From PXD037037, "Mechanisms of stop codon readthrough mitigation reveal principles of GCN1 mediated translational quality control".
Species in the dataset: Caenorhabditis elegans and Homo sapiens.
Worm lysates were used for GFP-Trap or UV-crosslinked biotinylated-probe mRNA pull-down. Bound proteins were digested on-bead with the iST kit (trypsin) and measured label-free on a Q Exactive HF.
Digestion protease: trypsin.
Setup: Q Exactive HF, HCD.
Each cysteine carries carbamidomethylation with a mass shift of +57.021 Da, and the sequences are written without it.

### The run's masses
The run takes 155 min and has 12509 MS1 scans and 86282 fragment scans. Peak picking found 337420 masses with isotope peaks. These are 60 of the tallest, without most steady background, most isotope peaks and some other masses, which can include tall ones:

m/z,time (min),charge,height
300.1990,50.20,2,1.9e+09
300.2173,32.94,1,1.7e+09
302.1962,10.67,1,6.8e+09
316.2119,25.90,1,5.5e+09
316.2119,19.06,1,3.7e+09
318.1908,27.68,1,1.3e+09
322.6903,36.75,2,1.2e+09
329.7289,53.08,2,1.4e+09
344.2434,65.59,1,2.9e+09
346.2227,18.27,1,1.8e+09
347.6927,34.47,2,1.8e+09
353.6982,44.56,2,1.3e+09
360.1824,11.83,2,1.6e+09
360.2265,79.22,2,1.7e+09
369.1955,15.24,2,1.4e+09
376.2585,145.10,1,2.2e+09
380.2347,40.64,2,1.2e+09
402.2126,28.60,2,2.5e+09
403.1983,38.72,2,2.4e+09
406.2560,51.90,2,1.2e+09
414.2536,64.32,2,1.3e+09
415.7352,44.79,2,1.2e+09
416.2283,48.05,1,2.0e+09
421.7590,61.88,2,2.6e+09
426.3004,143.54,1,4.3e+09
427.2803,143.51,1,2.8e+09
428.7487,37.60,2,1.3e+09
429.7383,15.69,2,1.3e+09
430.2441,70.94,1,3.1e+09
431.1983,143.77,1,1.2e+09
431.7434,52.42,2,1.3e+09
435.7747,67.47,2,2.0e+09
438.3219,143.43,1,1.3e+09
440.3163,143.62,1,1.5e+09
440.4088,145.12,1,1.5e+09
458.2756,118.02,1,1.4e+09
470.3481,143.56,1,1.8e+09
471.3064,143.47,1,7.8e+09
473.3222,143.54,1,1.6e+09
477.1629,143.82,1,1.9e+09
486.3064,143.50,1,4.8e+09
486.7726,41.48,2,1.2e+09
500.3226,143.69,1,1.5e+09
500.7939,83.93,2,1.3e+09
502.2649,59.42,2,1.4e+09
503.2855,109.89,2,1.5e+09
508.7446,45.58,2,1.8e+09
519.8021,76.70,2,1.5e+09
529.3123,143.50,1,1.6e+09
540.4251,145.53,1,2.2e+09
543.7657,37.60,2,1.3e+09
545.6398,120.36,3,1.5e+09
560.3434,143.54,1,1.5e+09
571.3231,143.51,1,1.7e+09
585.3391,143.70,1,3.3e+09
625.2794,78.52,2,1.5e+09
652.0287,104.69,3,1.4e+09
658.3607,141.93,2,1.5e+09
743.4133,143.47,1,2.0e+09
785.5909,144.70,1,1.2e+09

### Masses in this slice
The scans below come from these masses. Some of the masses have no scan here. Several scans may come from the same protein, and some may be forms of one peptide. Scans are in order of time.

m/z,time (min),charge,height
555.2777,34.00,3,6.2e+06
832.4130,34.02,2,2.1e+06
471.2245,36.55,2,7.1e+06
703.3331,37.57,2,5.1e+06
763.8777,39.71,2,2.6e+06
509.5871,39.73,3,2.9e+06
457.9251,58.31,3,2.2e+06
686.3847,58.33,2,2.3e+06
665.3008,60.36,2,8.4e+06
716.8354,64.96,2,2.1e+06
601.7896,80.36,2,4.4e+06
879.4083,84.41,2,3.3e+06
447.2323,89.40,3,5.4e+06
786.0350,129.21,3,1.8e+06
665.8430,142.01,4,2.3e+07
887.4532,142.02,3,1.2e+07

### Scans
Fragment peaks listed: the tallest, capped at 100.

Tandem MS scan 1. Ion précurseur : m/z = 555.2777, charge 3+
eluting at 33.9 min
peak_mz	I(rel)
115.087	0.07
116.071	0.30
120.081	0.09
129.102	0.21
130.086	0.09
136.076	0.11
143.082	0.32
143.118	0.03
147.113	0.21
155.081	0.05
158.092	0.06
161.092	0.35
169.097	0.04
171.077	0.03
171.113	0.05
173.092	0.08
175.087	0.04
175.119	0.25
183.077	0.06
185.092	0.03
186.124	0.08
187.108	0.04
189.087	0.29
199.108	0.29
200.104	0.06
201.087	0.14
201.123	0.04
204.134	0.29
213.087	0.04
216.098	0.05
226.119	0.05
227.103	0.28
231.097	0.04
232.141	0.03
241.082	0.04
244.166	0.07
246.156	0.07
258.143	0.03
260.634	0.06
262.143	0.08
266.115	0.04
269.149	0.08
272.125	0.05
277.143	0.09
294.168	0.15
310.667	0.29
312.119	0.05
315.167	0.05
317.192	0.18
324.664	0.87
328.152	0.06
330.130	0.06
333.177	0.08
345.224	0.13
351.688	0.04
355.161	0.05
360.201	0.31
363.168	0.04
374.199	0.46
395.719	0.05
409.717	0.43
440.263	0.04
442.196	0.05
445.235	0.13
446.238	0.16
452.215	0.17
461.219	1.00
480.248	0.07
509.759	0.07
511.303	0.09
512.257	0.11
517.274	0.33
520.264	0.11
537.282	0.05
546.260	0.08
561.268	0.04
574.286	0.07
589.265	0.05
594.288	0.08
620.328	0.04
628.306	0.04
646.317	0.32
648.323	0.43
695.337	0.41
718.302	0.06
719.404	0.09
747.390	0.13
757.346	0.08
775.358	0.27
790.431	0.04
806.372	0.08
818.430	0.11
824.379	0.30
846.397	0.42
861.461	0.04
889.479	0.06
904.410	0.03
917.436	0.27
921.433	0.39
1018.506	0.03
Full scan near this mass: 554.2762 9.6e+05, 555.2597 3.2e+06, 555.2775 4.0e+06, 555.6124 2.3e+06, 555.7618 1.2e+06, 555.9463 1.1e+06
Leading candidate: HRPEQVAAEEAEAAR
Confidence: near certain
Peak labels:
y1-17: 158.09
y1: 175.12
b3-18^2: 187.11
y2: 246.16
b4^2: 260.63
int. AAE: 272.13
b2-17: 277.14
b2: 294.17
int. AEE-18: 312.12
y3: 317.19
b5^2: 324.66
int. AEE: 330.13
int. PEQ: 355.16
b6^2: 374.20
b7^2: 409.72
b8^2: 445.24
y4: 446.24
b9^2: 509.76
y5: 517.27
b4: 520.26
b10^2: 574.29
a5: 620.33
y6-18: 628.31
y6: 646.32
b5: 648.32
b6: 747.39
y7-18: 757.35
y7: 775.36
a7: 790.43
b7: 818.43
y8: 846.40
y9: 917.44
b9: 1018.51

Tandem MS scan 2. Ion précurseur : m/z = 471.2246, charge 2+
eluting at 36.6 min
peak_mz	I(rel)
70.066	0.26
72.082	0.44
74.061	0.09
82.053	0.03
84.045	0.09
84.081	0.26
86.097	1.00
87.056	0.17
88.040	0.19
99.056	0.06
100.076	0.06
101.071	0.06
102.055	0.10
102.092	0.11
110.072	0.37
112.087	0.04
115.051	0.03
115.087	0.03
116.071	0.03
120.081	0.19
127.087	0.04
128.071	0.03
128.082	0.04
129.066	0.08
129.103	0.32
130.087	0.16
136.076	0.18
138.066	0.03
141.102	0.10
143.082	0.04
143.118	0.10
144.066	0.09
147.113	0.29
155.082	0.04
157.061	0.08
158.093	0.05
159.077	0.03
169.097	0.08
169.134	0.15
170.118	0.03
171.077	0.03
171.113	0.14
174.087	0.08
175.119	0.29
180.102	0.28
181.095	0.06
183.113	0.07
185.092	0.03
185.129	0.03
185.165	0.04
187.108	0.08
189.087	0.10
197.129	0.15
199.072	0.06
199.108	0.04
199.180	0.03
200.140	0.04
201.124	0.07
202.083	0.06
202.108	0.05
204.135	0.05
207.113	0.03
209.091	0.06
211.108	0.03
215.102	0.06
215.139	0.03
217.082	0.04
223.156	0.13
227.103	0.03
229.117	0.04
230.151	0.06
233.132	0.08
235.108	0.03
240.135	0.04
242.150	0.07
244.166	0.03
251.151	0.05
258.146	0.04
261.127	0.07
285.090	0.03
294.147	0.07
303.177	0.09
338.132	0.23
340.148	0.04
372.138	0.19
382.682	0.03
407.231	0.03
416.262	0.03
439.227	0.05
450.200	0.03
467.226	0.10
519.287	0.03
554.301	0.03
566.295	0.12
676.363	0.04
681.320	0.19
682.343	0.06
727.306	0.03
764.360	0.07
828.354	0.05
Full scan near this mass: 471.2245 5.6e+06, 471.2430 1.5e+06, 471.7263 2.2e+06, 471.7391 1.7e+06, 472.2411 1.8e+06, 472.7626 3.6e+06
Leading candidate: LM(ox)DVYER
Confidence: near certain
Peak labels:
imm(V): 72.08
imm(E-18): 84.05
imm(L/I): 86.10
imm(D): 88.04
imm(E): 102.06
imm(R-17): 112.09
imm(Y): 136.08
y1-17: 158.09
y1: 175.12
b2-64: 197.13
a2: 233.13
b2: 261.13
p-64^2: 439.23
y3-17: 450.20
y3: 467.23
y4: 566.30
y5: 681.32
y6-64: 764.36
y6: 828.35

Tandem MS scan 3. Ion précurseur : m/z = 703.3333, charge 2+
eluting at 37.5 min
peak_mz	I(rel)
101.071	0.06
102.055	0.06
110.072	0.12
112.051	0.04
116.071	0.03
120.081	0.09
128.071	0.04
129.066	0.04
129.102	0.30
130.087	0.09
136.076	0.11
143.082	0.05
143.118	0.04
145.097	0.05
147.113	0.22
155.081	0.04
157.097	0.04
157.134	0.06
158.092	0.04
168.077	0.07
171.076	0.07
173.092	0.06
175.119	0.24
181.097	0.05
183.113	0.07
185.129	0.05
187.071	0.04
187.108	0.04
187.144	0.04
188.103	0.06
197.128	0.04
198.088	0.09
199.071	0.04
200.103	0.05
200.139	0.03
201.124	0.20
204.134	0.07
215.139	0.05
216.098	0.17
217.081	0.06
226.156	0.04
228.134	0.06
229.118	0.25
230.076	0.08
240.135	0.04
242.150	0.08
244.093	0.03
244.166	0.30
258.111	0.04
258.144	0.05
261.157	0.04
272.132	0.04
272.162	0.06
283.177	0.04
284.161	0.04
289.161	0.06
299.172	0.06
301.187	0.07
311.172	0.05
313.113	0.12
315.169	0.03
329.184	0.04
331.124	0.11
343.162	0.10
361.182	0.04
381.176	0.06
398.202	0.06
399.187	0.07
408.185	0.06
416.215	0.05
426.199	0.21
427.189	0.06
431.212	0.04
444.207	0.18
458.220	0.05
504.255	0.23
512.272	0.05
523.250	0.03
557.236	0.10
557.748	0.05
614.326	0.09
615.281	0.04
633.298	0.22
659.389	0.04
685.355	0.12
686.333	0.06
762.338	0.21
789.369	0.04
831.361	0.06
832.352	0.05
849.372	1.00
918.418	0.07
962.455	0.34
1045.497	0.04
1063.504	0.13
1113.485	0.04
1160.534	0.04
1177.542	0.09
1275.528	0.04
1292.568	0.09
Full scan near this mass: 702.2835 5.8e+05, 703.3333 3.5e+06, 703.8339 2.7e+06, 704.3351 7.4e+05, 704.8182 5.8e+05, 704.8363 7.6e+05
Leading candidate: IDNTLSEESQNR
Confidence: near certain
Peak labels:
imm(Q): 101.07
imm(E): 102.06
y1-17: 158.09
y1: 175.12
int. TL-28: 187.14
int. NT-28: 188.10
int. TL-18: 197.13
int. NT-18: 198.09
int. SE-18: 199.07
a2: 201.12
int. TL: 215.14
int. NT: 216.10
int. SE: 217.08
b2: 229.12
int. DN: 230.08
y2-17: 272.13
y2: 289.16
int. NTL-18: 311.17
int. DNT-18: 313.11
a3: 315.17
int. NTL: 329.18
int. DNT: 331.12
b3: 343.16
a4: 416.22
b4-18: 426.20
b4-17: 427.19
int. TLSE: 431.21
b4: 444.21
y4: 504.26
y9-18^2: 523.25
y5-18: 615.28
y5: 633.30
y6: 762.34
y7-18: 831.36
y7-17: 832.35
y7: 849.37
y8: 962.46
y9-18: 1045.50
y9: 1063.50
y10-17: 1160.53
y10: 1177.54
y11-17: 1275.53
y11: 1292.57

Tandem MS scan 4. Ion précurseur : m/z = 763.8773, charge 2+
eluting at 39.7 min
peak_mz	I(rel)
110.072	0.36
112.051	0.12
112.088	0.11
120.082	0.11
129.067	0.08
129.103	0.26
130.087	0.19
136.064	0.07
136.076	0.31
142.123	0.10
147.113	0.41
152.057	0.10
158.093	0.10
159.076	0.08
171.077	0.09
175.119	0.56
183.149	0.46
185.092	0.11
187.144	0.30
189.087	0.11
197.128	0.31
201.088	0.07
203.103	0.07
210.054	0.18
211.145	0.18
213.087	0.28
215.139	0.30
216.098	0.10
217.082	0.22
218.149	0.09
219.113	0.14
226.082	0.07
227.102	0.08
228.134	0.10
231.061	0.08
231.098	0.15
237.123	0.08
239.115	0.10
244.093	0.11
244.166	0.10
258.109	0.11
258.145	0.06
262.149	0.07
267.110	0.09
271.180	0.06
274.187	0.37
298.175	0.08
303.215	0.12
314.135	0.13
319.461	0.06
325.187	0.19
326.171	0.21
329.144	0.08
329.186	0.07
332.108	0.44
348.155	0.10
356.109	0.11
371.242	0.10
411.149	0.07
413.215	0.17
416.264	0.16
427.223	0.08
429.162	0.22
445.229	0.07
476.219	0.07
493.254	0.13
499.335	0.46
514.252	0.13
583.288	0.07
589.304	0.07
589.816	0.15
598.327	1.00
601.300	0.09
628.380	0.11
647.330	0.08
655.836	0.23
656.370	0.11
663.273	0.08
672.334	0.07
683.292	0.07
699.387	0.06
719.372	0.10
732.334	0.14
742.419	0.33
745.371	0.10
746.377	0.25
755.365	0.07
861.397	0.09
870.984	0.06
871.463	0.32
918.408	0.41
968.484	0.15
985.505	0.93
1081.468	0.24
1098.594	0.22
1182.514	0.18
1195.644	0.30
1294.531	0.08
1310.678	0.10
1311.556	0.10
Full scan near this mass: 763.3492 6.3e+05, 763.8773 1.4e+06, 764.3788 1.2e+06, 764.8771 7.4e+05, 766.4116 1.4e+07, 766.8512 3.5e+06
Leading candidate: TDDPINENEPVRK
Confidence: near certain
Peak labels:
imm(R-17): 112.09
y1-18: 129.10
y1-17: 130.09
y1: 147.11
a2: 189.09
b2: 217.08
y2: 303.22
int. PIN: 325.19
int. DPI: 326.17
b3: 332.11
b4-18: 411.15
b4: 429.16
y8^2: 493.25
y4: 499.34
y10-17^2: 589.82
y10^2: 598.33
y5: 628.38
y11-17^2: 647.33
y11^2: 655.84
y6: 742.42
p-17^2: 755.37
y7: 871.46
y8-17: 968.48
y8: 985.51
y9: 1098.59
y10: 1195.64
y11: 1310.68

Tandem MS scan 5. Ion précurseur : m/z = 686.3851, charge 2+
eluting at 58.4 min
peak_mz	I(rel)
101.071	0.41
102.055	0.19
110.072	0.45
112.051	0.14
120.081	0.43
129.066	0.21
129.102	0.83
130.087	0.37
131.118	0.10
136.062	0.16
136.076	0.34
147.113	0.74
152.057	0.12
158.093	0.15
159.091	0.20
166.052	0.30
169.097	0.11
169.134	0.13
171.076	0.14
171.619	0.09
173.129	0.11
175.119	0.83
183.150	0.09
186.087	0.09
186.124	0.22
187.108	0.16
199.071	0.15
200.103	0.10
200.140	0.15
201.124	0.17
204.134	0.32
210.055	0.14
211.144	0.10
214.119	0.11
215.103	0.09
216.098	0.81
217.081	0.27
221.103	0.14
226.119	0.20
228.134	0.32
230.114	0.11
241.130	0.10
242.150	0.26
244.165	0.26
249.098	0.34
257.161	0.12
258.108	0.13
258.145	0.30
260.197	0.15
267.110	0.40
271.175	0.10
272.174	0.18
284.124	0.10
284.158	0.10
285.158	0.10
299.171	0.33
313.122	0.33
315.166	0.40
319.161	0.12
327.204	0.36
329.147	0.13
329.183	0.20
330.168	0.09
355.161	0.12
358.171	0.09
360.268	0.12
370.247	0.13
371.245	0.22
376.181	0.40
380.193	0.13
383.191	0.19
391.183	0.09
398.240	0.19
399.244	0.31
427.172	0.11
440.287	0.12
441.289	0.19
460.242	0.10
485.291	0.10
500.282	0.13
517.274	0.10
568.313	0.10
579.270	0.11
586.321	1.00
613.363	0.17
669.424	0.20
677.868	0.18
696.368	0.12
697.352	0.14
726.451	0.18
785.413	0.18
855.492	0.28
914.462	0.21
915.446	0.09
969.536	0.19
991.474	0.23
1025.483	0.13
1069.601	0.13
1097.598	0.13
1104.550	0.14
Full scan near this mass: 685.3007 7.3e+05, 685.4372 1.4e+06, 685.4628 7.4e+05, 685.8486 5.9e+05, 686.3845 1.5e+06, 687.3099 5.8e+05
Leading candidate: TRLELLENQQK
Confidence: very likely
Peak labels:
imm(Q): 101.07
imm(E): 102.06
y1-18: 129.10
y1-17: 130.09
y1: 147.11
b2-17: 241.13
y2-18: 257.16
y2-17: 258.15
b4: 500.28
y4: 517.27
b5: 613.36
p-17^2: 677.87
b6: 726.45
b7: 855.49
b8: 969.54
a9: 1069.60
b9: 1097.60

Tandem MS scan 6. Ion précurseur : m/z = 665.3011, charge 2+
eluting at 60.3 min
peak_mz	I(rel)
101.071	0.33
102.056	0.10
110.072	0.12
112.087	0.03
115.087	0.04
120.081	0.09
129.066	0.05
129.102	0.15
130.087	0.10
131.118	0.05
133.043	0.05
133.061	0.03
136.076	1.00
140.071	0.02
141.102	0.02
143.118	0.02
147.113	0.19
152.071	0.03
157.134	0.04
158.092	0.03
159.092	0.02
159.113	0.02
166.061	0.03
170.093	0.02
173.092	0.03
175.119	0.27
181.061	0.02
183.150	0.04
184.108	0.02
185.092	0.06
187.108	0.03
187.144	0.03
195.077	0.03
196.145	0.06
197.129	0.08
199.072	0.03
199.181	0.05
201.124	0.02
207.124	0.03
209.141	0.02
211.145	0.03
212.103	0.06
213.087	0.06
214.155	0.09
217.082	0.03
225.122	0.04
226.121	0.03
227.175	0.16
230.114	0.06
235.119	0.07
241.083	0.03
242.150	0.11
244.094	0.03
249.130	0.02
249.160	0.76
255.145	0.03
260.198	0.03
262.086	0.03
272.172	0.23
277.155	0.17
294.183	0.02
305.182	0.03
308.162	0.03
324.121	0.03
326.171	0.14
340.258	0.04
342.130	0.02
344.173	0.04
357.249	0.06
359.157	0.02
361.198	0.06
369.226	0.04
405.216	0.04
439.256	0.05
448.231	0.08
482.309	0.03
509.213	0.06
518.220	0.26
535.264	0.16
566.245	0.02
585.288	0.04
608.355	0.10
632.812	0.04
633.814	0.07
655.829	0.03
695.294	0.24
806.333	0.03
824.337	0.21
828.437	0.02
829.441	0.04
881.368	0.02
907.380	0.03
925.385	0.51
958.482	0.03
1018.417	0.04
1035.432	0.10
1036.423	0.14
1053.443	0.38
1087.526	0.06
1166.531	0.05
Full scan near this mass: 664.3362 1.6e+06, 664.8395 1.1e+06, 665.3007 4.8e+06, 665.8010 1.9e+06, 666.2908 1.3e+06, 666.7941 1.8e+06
Leading candidate: YLQTECSSWR
Confidence: near certain
Peak labels:
imm(Q): 101.07
imm(E): 102.06
imm(R-17): 112.09
imm(C(cam)): 133.04
imm(Y): 136.08
y1-17: 158.09
imm(W): 159.09
y1: 175.12
int. QT-18: 212.10
int. LQ-28: 214.16
int. QT: 230.11
int. LQ: 242.15
a2: 249.16
b2: 277.16
y2-17: 344.17
int. QTE: 359.16
y2: 361.20
b3: 405.22
y3: 448.23
y8-18^2: 518.22
y4: 535.26
y5: 695.29
y6-18: 806.33
y6: 824.34
y7-18: 907.38
y7: 925.39
y8-18: 1035.43
y8-17: 1036.42
y8: 1053.44
y9: 1166.53

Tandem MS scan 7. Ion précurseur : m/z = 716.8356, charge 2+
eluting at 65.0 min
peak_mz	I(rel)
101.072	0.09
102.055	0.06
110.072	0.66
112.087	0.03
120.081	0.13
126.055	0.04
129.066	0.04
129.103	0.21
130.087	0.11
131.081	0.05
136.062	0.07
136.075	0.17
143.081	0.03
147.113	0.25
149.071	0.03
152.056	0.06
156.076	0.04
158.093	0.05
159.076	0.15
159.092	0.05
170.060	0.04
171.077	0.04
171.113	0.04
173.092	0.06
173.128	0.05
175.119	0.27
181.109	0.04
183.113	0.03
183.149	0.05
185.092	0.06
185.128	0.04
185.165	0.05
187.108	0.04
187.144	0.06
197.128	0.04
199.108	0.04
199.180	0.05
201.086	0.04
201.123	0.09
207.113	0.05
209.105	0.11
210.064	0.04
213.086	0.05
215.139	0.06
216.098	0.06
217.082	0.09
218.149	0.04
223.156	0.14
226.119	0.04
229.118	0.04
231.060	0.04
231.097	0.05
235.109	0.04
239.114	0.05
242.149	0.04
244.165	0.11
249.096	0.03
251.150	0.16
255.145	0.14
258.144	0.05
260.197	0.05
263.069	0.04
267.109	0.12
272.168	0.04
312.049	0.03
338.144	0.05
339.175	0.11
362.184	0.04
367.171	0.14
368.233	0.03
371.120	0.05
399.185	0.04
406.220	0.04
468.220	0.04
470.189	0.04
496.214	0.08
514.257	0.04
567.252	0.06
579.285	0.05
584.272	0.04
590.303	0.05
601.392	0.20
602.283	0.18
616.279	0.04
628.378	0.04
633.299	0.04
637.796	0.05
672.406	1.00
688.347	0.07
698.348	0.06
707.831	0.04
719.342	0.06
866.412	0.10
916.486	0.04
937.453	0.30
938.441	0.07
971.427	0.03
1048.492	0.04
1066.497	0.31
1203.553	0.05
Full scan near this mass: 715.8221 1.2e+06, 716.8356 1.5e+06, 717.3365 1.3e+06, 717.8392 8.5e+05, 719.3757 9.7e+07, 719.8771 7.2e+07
Leading candidate: SAAHEAFEQWTR
Confidence: near certain
Peak labels:
imm(Q): 101.07
imm(E): 102.06
imm(H): 110.07
imm(R-17): 112.09
imm(F): 120.08
a2: 131.08
y1-17: 158.09
b2: 159.08
imm(W): 159.09
y1: 175.12
int. AHE: 338.14
a4: 339.18
b4: 367.17
a5: 468.22
b5: 496.21
b6: 567.25
y4: 590.30
y9^2: 602.28
y10^2: 637.80
p-18^2: 707.83
y5: 719.34
y6: 866.41
y7: 937.45
b9: 971.43
y8-18: 1048.49
y8: 1066.50
y9: 1203.55

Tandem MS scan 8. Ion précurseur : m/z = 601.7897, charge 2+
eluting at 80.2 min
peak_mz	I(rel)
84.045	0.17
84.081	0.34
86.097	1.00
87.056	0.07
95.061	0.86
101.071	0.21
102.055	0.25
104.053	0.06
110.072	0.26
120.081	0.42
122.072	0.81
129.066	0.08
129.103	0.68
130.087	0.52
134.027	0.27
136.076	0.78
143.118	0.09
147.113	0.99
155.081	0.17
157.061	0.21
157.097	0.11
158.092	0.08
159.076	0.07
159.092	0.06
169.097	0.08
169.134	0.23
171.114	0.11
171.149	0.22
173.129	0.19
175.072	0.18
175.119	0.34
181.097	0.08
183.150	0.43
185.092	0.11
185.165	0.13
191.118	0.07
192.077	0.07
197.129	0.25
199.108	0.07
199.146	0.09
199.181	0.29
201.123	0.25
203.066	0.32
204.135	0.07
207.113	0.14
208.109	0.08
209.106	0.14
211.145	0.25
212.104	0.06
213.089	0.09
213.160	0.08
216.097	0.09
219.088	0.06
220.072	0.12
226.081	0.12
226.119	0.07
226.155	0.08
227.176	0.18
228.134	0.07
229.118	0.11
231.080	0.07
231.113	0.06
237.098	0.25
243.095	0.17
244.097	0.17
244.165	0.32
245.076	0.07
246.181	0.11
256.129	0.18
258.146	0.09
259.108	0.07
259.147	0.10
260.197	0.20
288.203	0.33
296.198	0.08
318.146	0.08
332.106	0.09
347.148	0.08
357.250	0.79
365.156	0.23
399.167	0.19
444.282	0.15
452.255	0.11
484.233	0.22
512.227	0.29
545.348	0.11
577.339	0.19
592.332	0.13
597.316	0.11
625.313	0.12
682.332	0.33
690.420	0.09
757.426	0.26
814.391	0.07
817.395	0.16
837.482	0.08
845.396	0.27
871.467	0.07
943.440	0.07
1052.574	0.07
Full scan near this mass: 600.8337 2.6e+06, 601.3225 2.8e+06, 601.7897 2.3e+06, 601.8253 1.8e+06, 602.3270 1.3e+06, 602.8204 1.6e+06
Leading candidate: SDENPDWIVK
Confidence: near certain
Peak labels:
imm(E-18): 84.05
imm(K-17): 84.08
imm(L/I): 86.10
imm(N): 87.06
imm(E): 102.06
y1-18: 129.10
y1-17: 130.09
y1: 147.11
imm(W): 159.09
a2: 175.07
b2: 203.07
y2: 246.18
b3: 332.11
y4: 545.35
y6: 757.43
y7: 871.47

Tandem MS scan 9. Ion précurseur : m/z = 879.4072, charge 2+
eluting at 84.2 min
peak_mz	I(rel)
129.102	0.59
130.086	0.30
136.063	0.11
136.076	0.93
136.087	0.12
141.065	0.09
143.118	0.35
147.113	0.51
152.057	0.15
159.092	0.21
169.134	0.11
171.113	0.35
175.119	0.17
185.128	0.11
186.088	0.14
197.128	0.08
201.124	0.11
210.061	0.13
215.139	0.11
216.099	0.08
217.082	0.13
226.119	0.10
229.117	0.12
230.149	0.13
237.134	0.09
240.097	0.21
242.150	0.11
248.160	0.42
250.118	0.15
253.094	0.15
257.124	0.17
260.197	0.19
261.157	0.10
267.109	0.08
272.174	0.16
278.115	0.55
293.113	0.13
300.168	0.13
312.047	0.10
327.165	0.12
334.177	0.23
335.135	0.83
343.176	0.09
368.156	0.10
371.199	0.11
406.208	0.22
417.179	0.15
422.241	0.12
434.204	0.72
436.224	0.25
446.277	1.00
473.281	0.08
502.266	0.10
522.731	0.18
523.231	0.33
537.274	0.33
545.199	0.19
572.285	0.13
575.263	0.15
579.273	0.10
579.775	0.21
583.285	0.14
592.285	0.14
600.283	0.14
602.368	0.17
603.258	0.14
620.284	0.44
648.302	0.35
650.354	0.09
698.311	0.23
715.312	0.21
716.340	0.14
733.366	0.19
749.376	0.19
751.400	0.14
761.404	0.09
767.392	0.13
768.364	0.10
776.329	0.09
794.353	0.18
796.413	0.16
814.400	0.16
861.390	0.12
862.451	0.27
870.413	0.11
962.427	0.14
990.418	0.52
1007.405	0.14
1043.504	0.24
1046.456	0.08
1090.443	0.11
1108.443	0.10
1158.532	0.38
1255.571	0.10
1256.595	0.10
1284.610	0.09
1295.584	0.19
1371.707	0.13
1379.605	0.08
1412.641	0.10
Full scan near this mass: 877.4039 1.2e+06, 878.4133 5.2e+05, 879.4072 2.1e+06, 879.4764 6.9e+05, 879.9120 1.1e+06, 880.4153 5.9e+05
Leading candidate: AVYEHDYETLTGMTK
Confidence: near certain
Peak labels:
y1-18: 129.10
y1-17: 130.09
imm(Y): 136.08
a2: 143.12
y1: 147.11
b2: 171.11
y2-18: 230.15
y2: 248.16
b3: 334.18
y4: 436.22
y5: 537.27
int. YEHD: 545.20
a5: 572.29
y10^2: 579.78
b5: 600.28
y11^2: 648.30
y6: 650.35
b6: 715.31
y7: 751.40
y13^2: 794.35
y8-18: 862.45
p-18^2: 870.41
b8: 1007.41
y9: 1043.50
b9-18: 1090.44
b9: 1108.44
y10: 1158.53
y11: 1295.58
b12: 1379.61

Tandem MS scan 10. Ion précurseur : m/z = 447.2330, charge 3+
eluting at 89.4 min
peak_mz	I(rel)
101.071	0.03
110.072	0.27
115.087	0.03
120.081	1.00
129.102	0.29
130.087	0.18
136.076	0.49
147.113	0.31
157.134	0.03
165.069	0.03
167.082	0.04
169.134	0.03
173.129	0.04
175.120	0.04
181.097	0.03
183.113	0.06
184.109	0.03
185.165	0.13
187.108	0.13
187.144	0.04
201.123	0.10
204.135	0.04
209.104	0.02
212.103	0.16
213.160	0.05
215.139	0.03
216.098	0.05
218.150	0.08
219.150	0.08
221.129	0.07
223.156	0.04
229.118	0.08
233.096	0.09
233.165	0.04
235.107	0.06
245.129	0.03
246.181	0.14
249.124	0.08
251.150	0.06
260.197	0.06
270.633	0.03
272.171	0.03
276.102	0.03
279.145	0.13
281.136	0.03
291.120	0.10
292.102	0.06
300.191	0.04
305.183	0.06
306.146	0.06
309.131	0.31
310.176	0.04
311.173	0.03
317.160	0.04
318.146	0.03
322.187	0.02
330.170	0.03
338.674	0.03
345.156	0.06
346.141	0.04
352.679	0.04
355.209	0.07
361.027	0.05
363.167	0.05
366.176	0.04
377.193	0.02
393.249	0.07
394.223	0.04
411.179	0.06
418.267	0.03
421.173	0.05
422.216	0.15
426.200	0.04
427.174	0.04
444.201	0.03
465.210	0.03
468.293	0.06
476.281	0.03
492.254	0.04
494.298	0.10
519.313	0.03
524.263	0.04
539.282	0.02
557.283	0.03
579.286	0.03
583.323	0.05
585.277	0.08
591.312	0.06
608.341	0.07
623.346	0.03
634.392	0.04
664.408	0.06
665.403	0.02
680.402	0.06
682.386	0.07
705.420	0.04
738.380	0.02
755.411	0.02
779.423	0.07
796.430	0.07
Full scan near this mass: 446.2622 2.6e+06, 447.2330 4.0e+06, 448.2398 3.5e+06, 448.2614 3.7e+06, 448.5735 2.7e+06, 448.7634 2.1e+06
Leading candidate: GNHIYFNTFVK
Confidence: near certain
Peak labels:
imm(H): 110.07
imm(F): 120.08
y1-18: 129.10
y1-17: 130.09
imm(Y): 136.08
y1: 147.11
int. NT: 216.10
int. TF-28: 221.13
int. HI-28: 223.16
y2: 246.18
int. TF: 249.12
int. HI: 251.15
a3: 281.14
b3-18: 291.12
b3-17: 292.10
b3: 309.13
int. FNT-18: 345.16
int. FNT: 363.17
y3: 393.25
a4: 394.22
b4: 422.22
y4: 494.30
a5: 557.28
b5: 585.28
y5-17: 591.31
y5: 608.34
y6-17: 738.38
y6: 755.41

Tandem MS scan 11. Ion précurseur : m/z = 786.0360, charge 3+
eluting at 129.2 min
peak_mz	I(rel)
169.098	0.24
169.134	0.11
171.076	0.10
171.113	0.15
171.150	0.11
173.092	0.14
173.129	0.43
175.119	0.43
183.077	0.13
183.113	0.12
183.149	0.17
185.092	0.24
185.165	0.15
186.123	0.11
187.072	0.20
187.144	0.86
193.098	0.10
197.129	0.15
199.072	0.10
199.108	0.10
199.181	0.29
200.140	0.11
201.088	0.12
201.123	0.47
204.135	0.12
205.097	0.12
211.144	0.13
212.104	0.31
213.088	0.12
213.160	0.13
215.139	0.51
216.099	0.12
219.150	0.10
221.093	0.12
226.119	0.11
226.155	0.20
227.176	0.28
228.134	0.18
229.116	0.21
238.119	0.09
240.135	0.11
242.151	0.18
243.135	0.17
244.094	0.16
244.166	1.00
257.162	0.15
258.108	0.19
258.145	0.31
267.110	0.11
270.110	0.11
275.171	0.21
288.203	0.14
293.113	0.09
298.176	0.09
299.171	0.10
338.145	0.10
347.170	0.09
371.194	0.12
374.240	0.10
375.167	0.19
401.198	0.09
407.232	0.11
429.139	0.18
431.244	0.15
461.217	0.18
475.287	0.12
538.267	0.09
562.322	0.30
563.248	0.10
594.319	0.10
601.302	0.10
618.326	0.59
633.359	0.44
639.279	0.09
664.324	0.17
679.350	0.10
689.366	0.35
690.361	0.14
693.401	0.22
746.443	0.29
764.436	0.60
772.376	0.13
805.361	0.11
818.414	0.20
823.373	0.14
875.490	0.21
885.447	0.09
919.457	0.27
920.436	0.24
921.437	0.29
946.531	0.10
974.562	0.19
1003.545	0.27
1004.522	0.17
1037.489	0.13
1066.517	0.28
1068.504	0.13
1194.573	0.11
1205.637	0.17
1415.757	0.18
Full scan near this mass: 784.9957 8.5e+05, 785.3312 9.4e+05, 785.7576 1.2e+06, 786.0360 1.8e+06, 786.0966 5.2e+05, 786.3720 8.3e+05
Leading candidate: TIYGYEYDGVQFTEAPNYPK as its M+1 isotope
Confidence: very likely
Peak labels:
a2: 187.14
b2-18: 197.13
b2: 215.14
y2-18: 226.16
y2: 244.17
int. PNY: 375.17
y7-17^2: 401.20
y3: 407.23
y5-17: 601.30
y5: 618.33
y6: 689.37
y7: 818.41
y8: 919.46
y9: 1066.52
y10: 1194.57

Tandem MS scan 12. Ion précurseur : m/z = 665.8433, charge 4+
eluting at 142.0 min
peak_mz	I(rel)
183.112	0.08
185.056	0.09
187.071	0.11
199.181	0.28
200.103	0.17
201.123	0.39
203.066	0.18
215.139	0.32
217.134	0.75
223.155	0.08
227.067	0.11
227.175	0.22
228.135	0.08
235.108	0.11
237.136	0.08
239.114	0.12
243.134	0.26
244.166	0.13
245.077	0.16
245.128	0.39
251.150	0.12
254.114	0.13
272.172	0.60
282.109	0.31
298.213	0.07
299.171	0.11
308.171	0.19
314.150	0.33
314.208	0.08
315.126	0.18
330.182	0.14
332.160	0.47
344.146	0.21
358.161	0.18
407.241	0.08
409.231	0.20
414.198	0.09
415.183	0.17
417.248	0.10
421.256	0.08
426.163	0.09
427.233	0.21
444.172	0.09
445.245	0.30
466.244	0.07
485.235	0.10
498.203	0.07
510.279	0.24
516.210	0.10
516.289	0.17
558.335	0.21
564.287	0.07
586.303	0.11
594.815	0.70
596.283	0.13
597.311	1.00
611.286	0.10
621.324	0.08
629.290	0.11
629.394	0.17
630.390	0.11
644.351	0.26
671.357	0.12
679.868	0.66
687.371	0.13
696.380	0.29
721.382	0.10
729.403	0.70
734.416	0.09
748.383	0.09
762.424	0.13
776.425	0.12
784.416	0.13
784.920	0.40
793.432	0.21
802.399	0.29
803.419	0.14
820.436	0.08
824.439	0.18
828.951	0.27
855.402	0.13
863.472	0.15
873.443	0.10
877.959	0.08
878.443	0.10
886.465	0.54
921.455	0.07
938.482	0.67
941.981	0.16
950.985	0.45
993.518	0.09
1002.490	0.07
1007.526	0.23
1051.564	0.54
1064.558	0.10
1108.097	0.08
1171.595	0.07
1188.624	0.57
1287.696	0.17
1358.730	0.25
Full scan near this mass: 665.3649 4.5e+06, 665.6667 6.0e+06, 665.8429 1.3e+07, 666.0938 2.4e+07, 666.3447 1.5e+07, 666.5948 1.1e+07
Leading candidate: DSPFSLLEDAQVAVHLNQVSTHPR
Confidence: near certain
Peak labels:
int. SL-18: 183.11
b2-18: 185.06
int. DA: 187.07
int. LL-28: 199.18
int. AQ: 200.10
int. SL: 201.12
b2: 203.07
int. LE-28: 215.14
int. PF-28: 217.13
int. HL-28: 223.16
int. ED-18: 227.07
int. LL: 227.18
int. QV: 228.14
int. FS: 235.11
int. VH: 237.14
int. TH: 239.11
int. LE: 243.13
int. ED: 245.08
int. PF: 245.13
int. HL: 251.15
y2: 272.17
b3-18: 282.11
int. AQV: 299.17
int. AVH: 308.17
int. SPF-18: 314.15
int. SLL: 314.21
int. SPF: 332.16
int. LED: 358.16
int. VAVH: 407.24
y3: 409.23
int. DAQV: 414.20
int. AVHL: 421.26
int. EDAQ: 444.17
int. PFSL: 445.25
y4: 510.28
b5-18: 516.21
y10-17^2: 586.30
y10^2: 594.82
y5: 597.31
b6-18: 629.29
y11^2: 644.35
y12-17^2: 671.36
y12^2: 679.87
int. PFSLLE: 687.37
y6: 696.38
y13^2: 729.40
y14-17^2: 784.92
y14^2: 793.43
y15-17^2: 820.44
y7: 824.44
y15^2: 828.95
y16-17^2: 877.96
y16^2: 886.47
y8-17: 921.46
y8: 938.48
y17-18^2: 941.98
y17^2: 950.99
y18^2: 1007.53
y9: 1051.56
y10-17: 1171.60
y10: 1188.62
y11: 1287.70
y12: 1358.73

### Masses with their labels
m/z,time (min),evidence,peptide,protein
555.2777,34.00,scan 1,HRPEQVAAEEAEAAR,lin-28
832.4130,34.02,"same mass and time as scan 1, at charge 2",HRPEQVAAEEAEAAR,lin-28
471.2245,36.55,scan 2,LM(ox)DVYER,abcf-2
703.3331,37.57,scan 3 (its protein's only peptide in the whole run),IDNTLSEESQNR,Uncharacterized protein (C0Z1Y6) (rests on one peptide)
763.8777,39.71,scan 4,TDDPINENEPVRK,Decapping nuclease (Q9U2B4)
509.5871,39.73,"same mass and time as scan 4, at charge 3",TDDPINENEPVRK,Decapping nuclease (Q9U2B4)
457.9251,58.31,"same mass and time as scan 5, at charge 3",TRLELLENQQK,abcf-2
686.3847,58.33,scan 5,TRLELLENQQK,abcf-2
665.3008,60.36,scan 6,YLQTECSSWR,pas-6
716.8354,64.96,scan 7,SAAHEAFEQWTR,zmp-4
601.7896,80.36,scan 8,SDENPDWIVK,Decapping nuclease (Q9U2B4)
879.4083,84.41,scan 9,AVYEHDYETLTGMTK,cht-3
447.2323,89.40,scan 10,GNHIYFNTFVK,cht-3
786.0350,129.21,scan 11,TIYGYEYDGVQFTEAPNYPK as its M+1 isotope,zmp-4
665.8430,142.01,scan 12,DSPFSLLEDAQVAVHLNQVSTHPR,pas-6
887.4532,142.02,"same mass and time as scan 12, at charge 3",DSPFSLLEDAQVAVHLNQVSTHPR,pas-6

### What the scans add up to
- Scans 2 and 5: 2 peptides of ABC transporter domain-containing protein (abcf-2, G5EFG4). These scans cover residues 187-193 and 314-324 of its 622 residues.
- Scans 4 and 8: 2 peptides of Decapping nuclease (CELE_Y47H10A.5, Q9U2B4). These scans cover residues 135-147 and 303-312 of its 331 residues.
- Scans 6 and 12: 2 peptides of Proteasome subunit alpha type-1 (pas-6, O44156). These scans cover residues 87-96 and 218-241 of its 260 residues.
- Scans 7 and 11: 2 peptides of Peptidase metallopeptidase domain-containing protein (zmp-4, Q23227). These scans cover residues 141-152 and 352-371 of its 472 residues.
- Scans 9 and 10: 2 peptides of Chitinase-like protein C25A8.4 (cht-3, Q18143). These scans cover residues 861-871 and 993-1007 of its 1067 residues.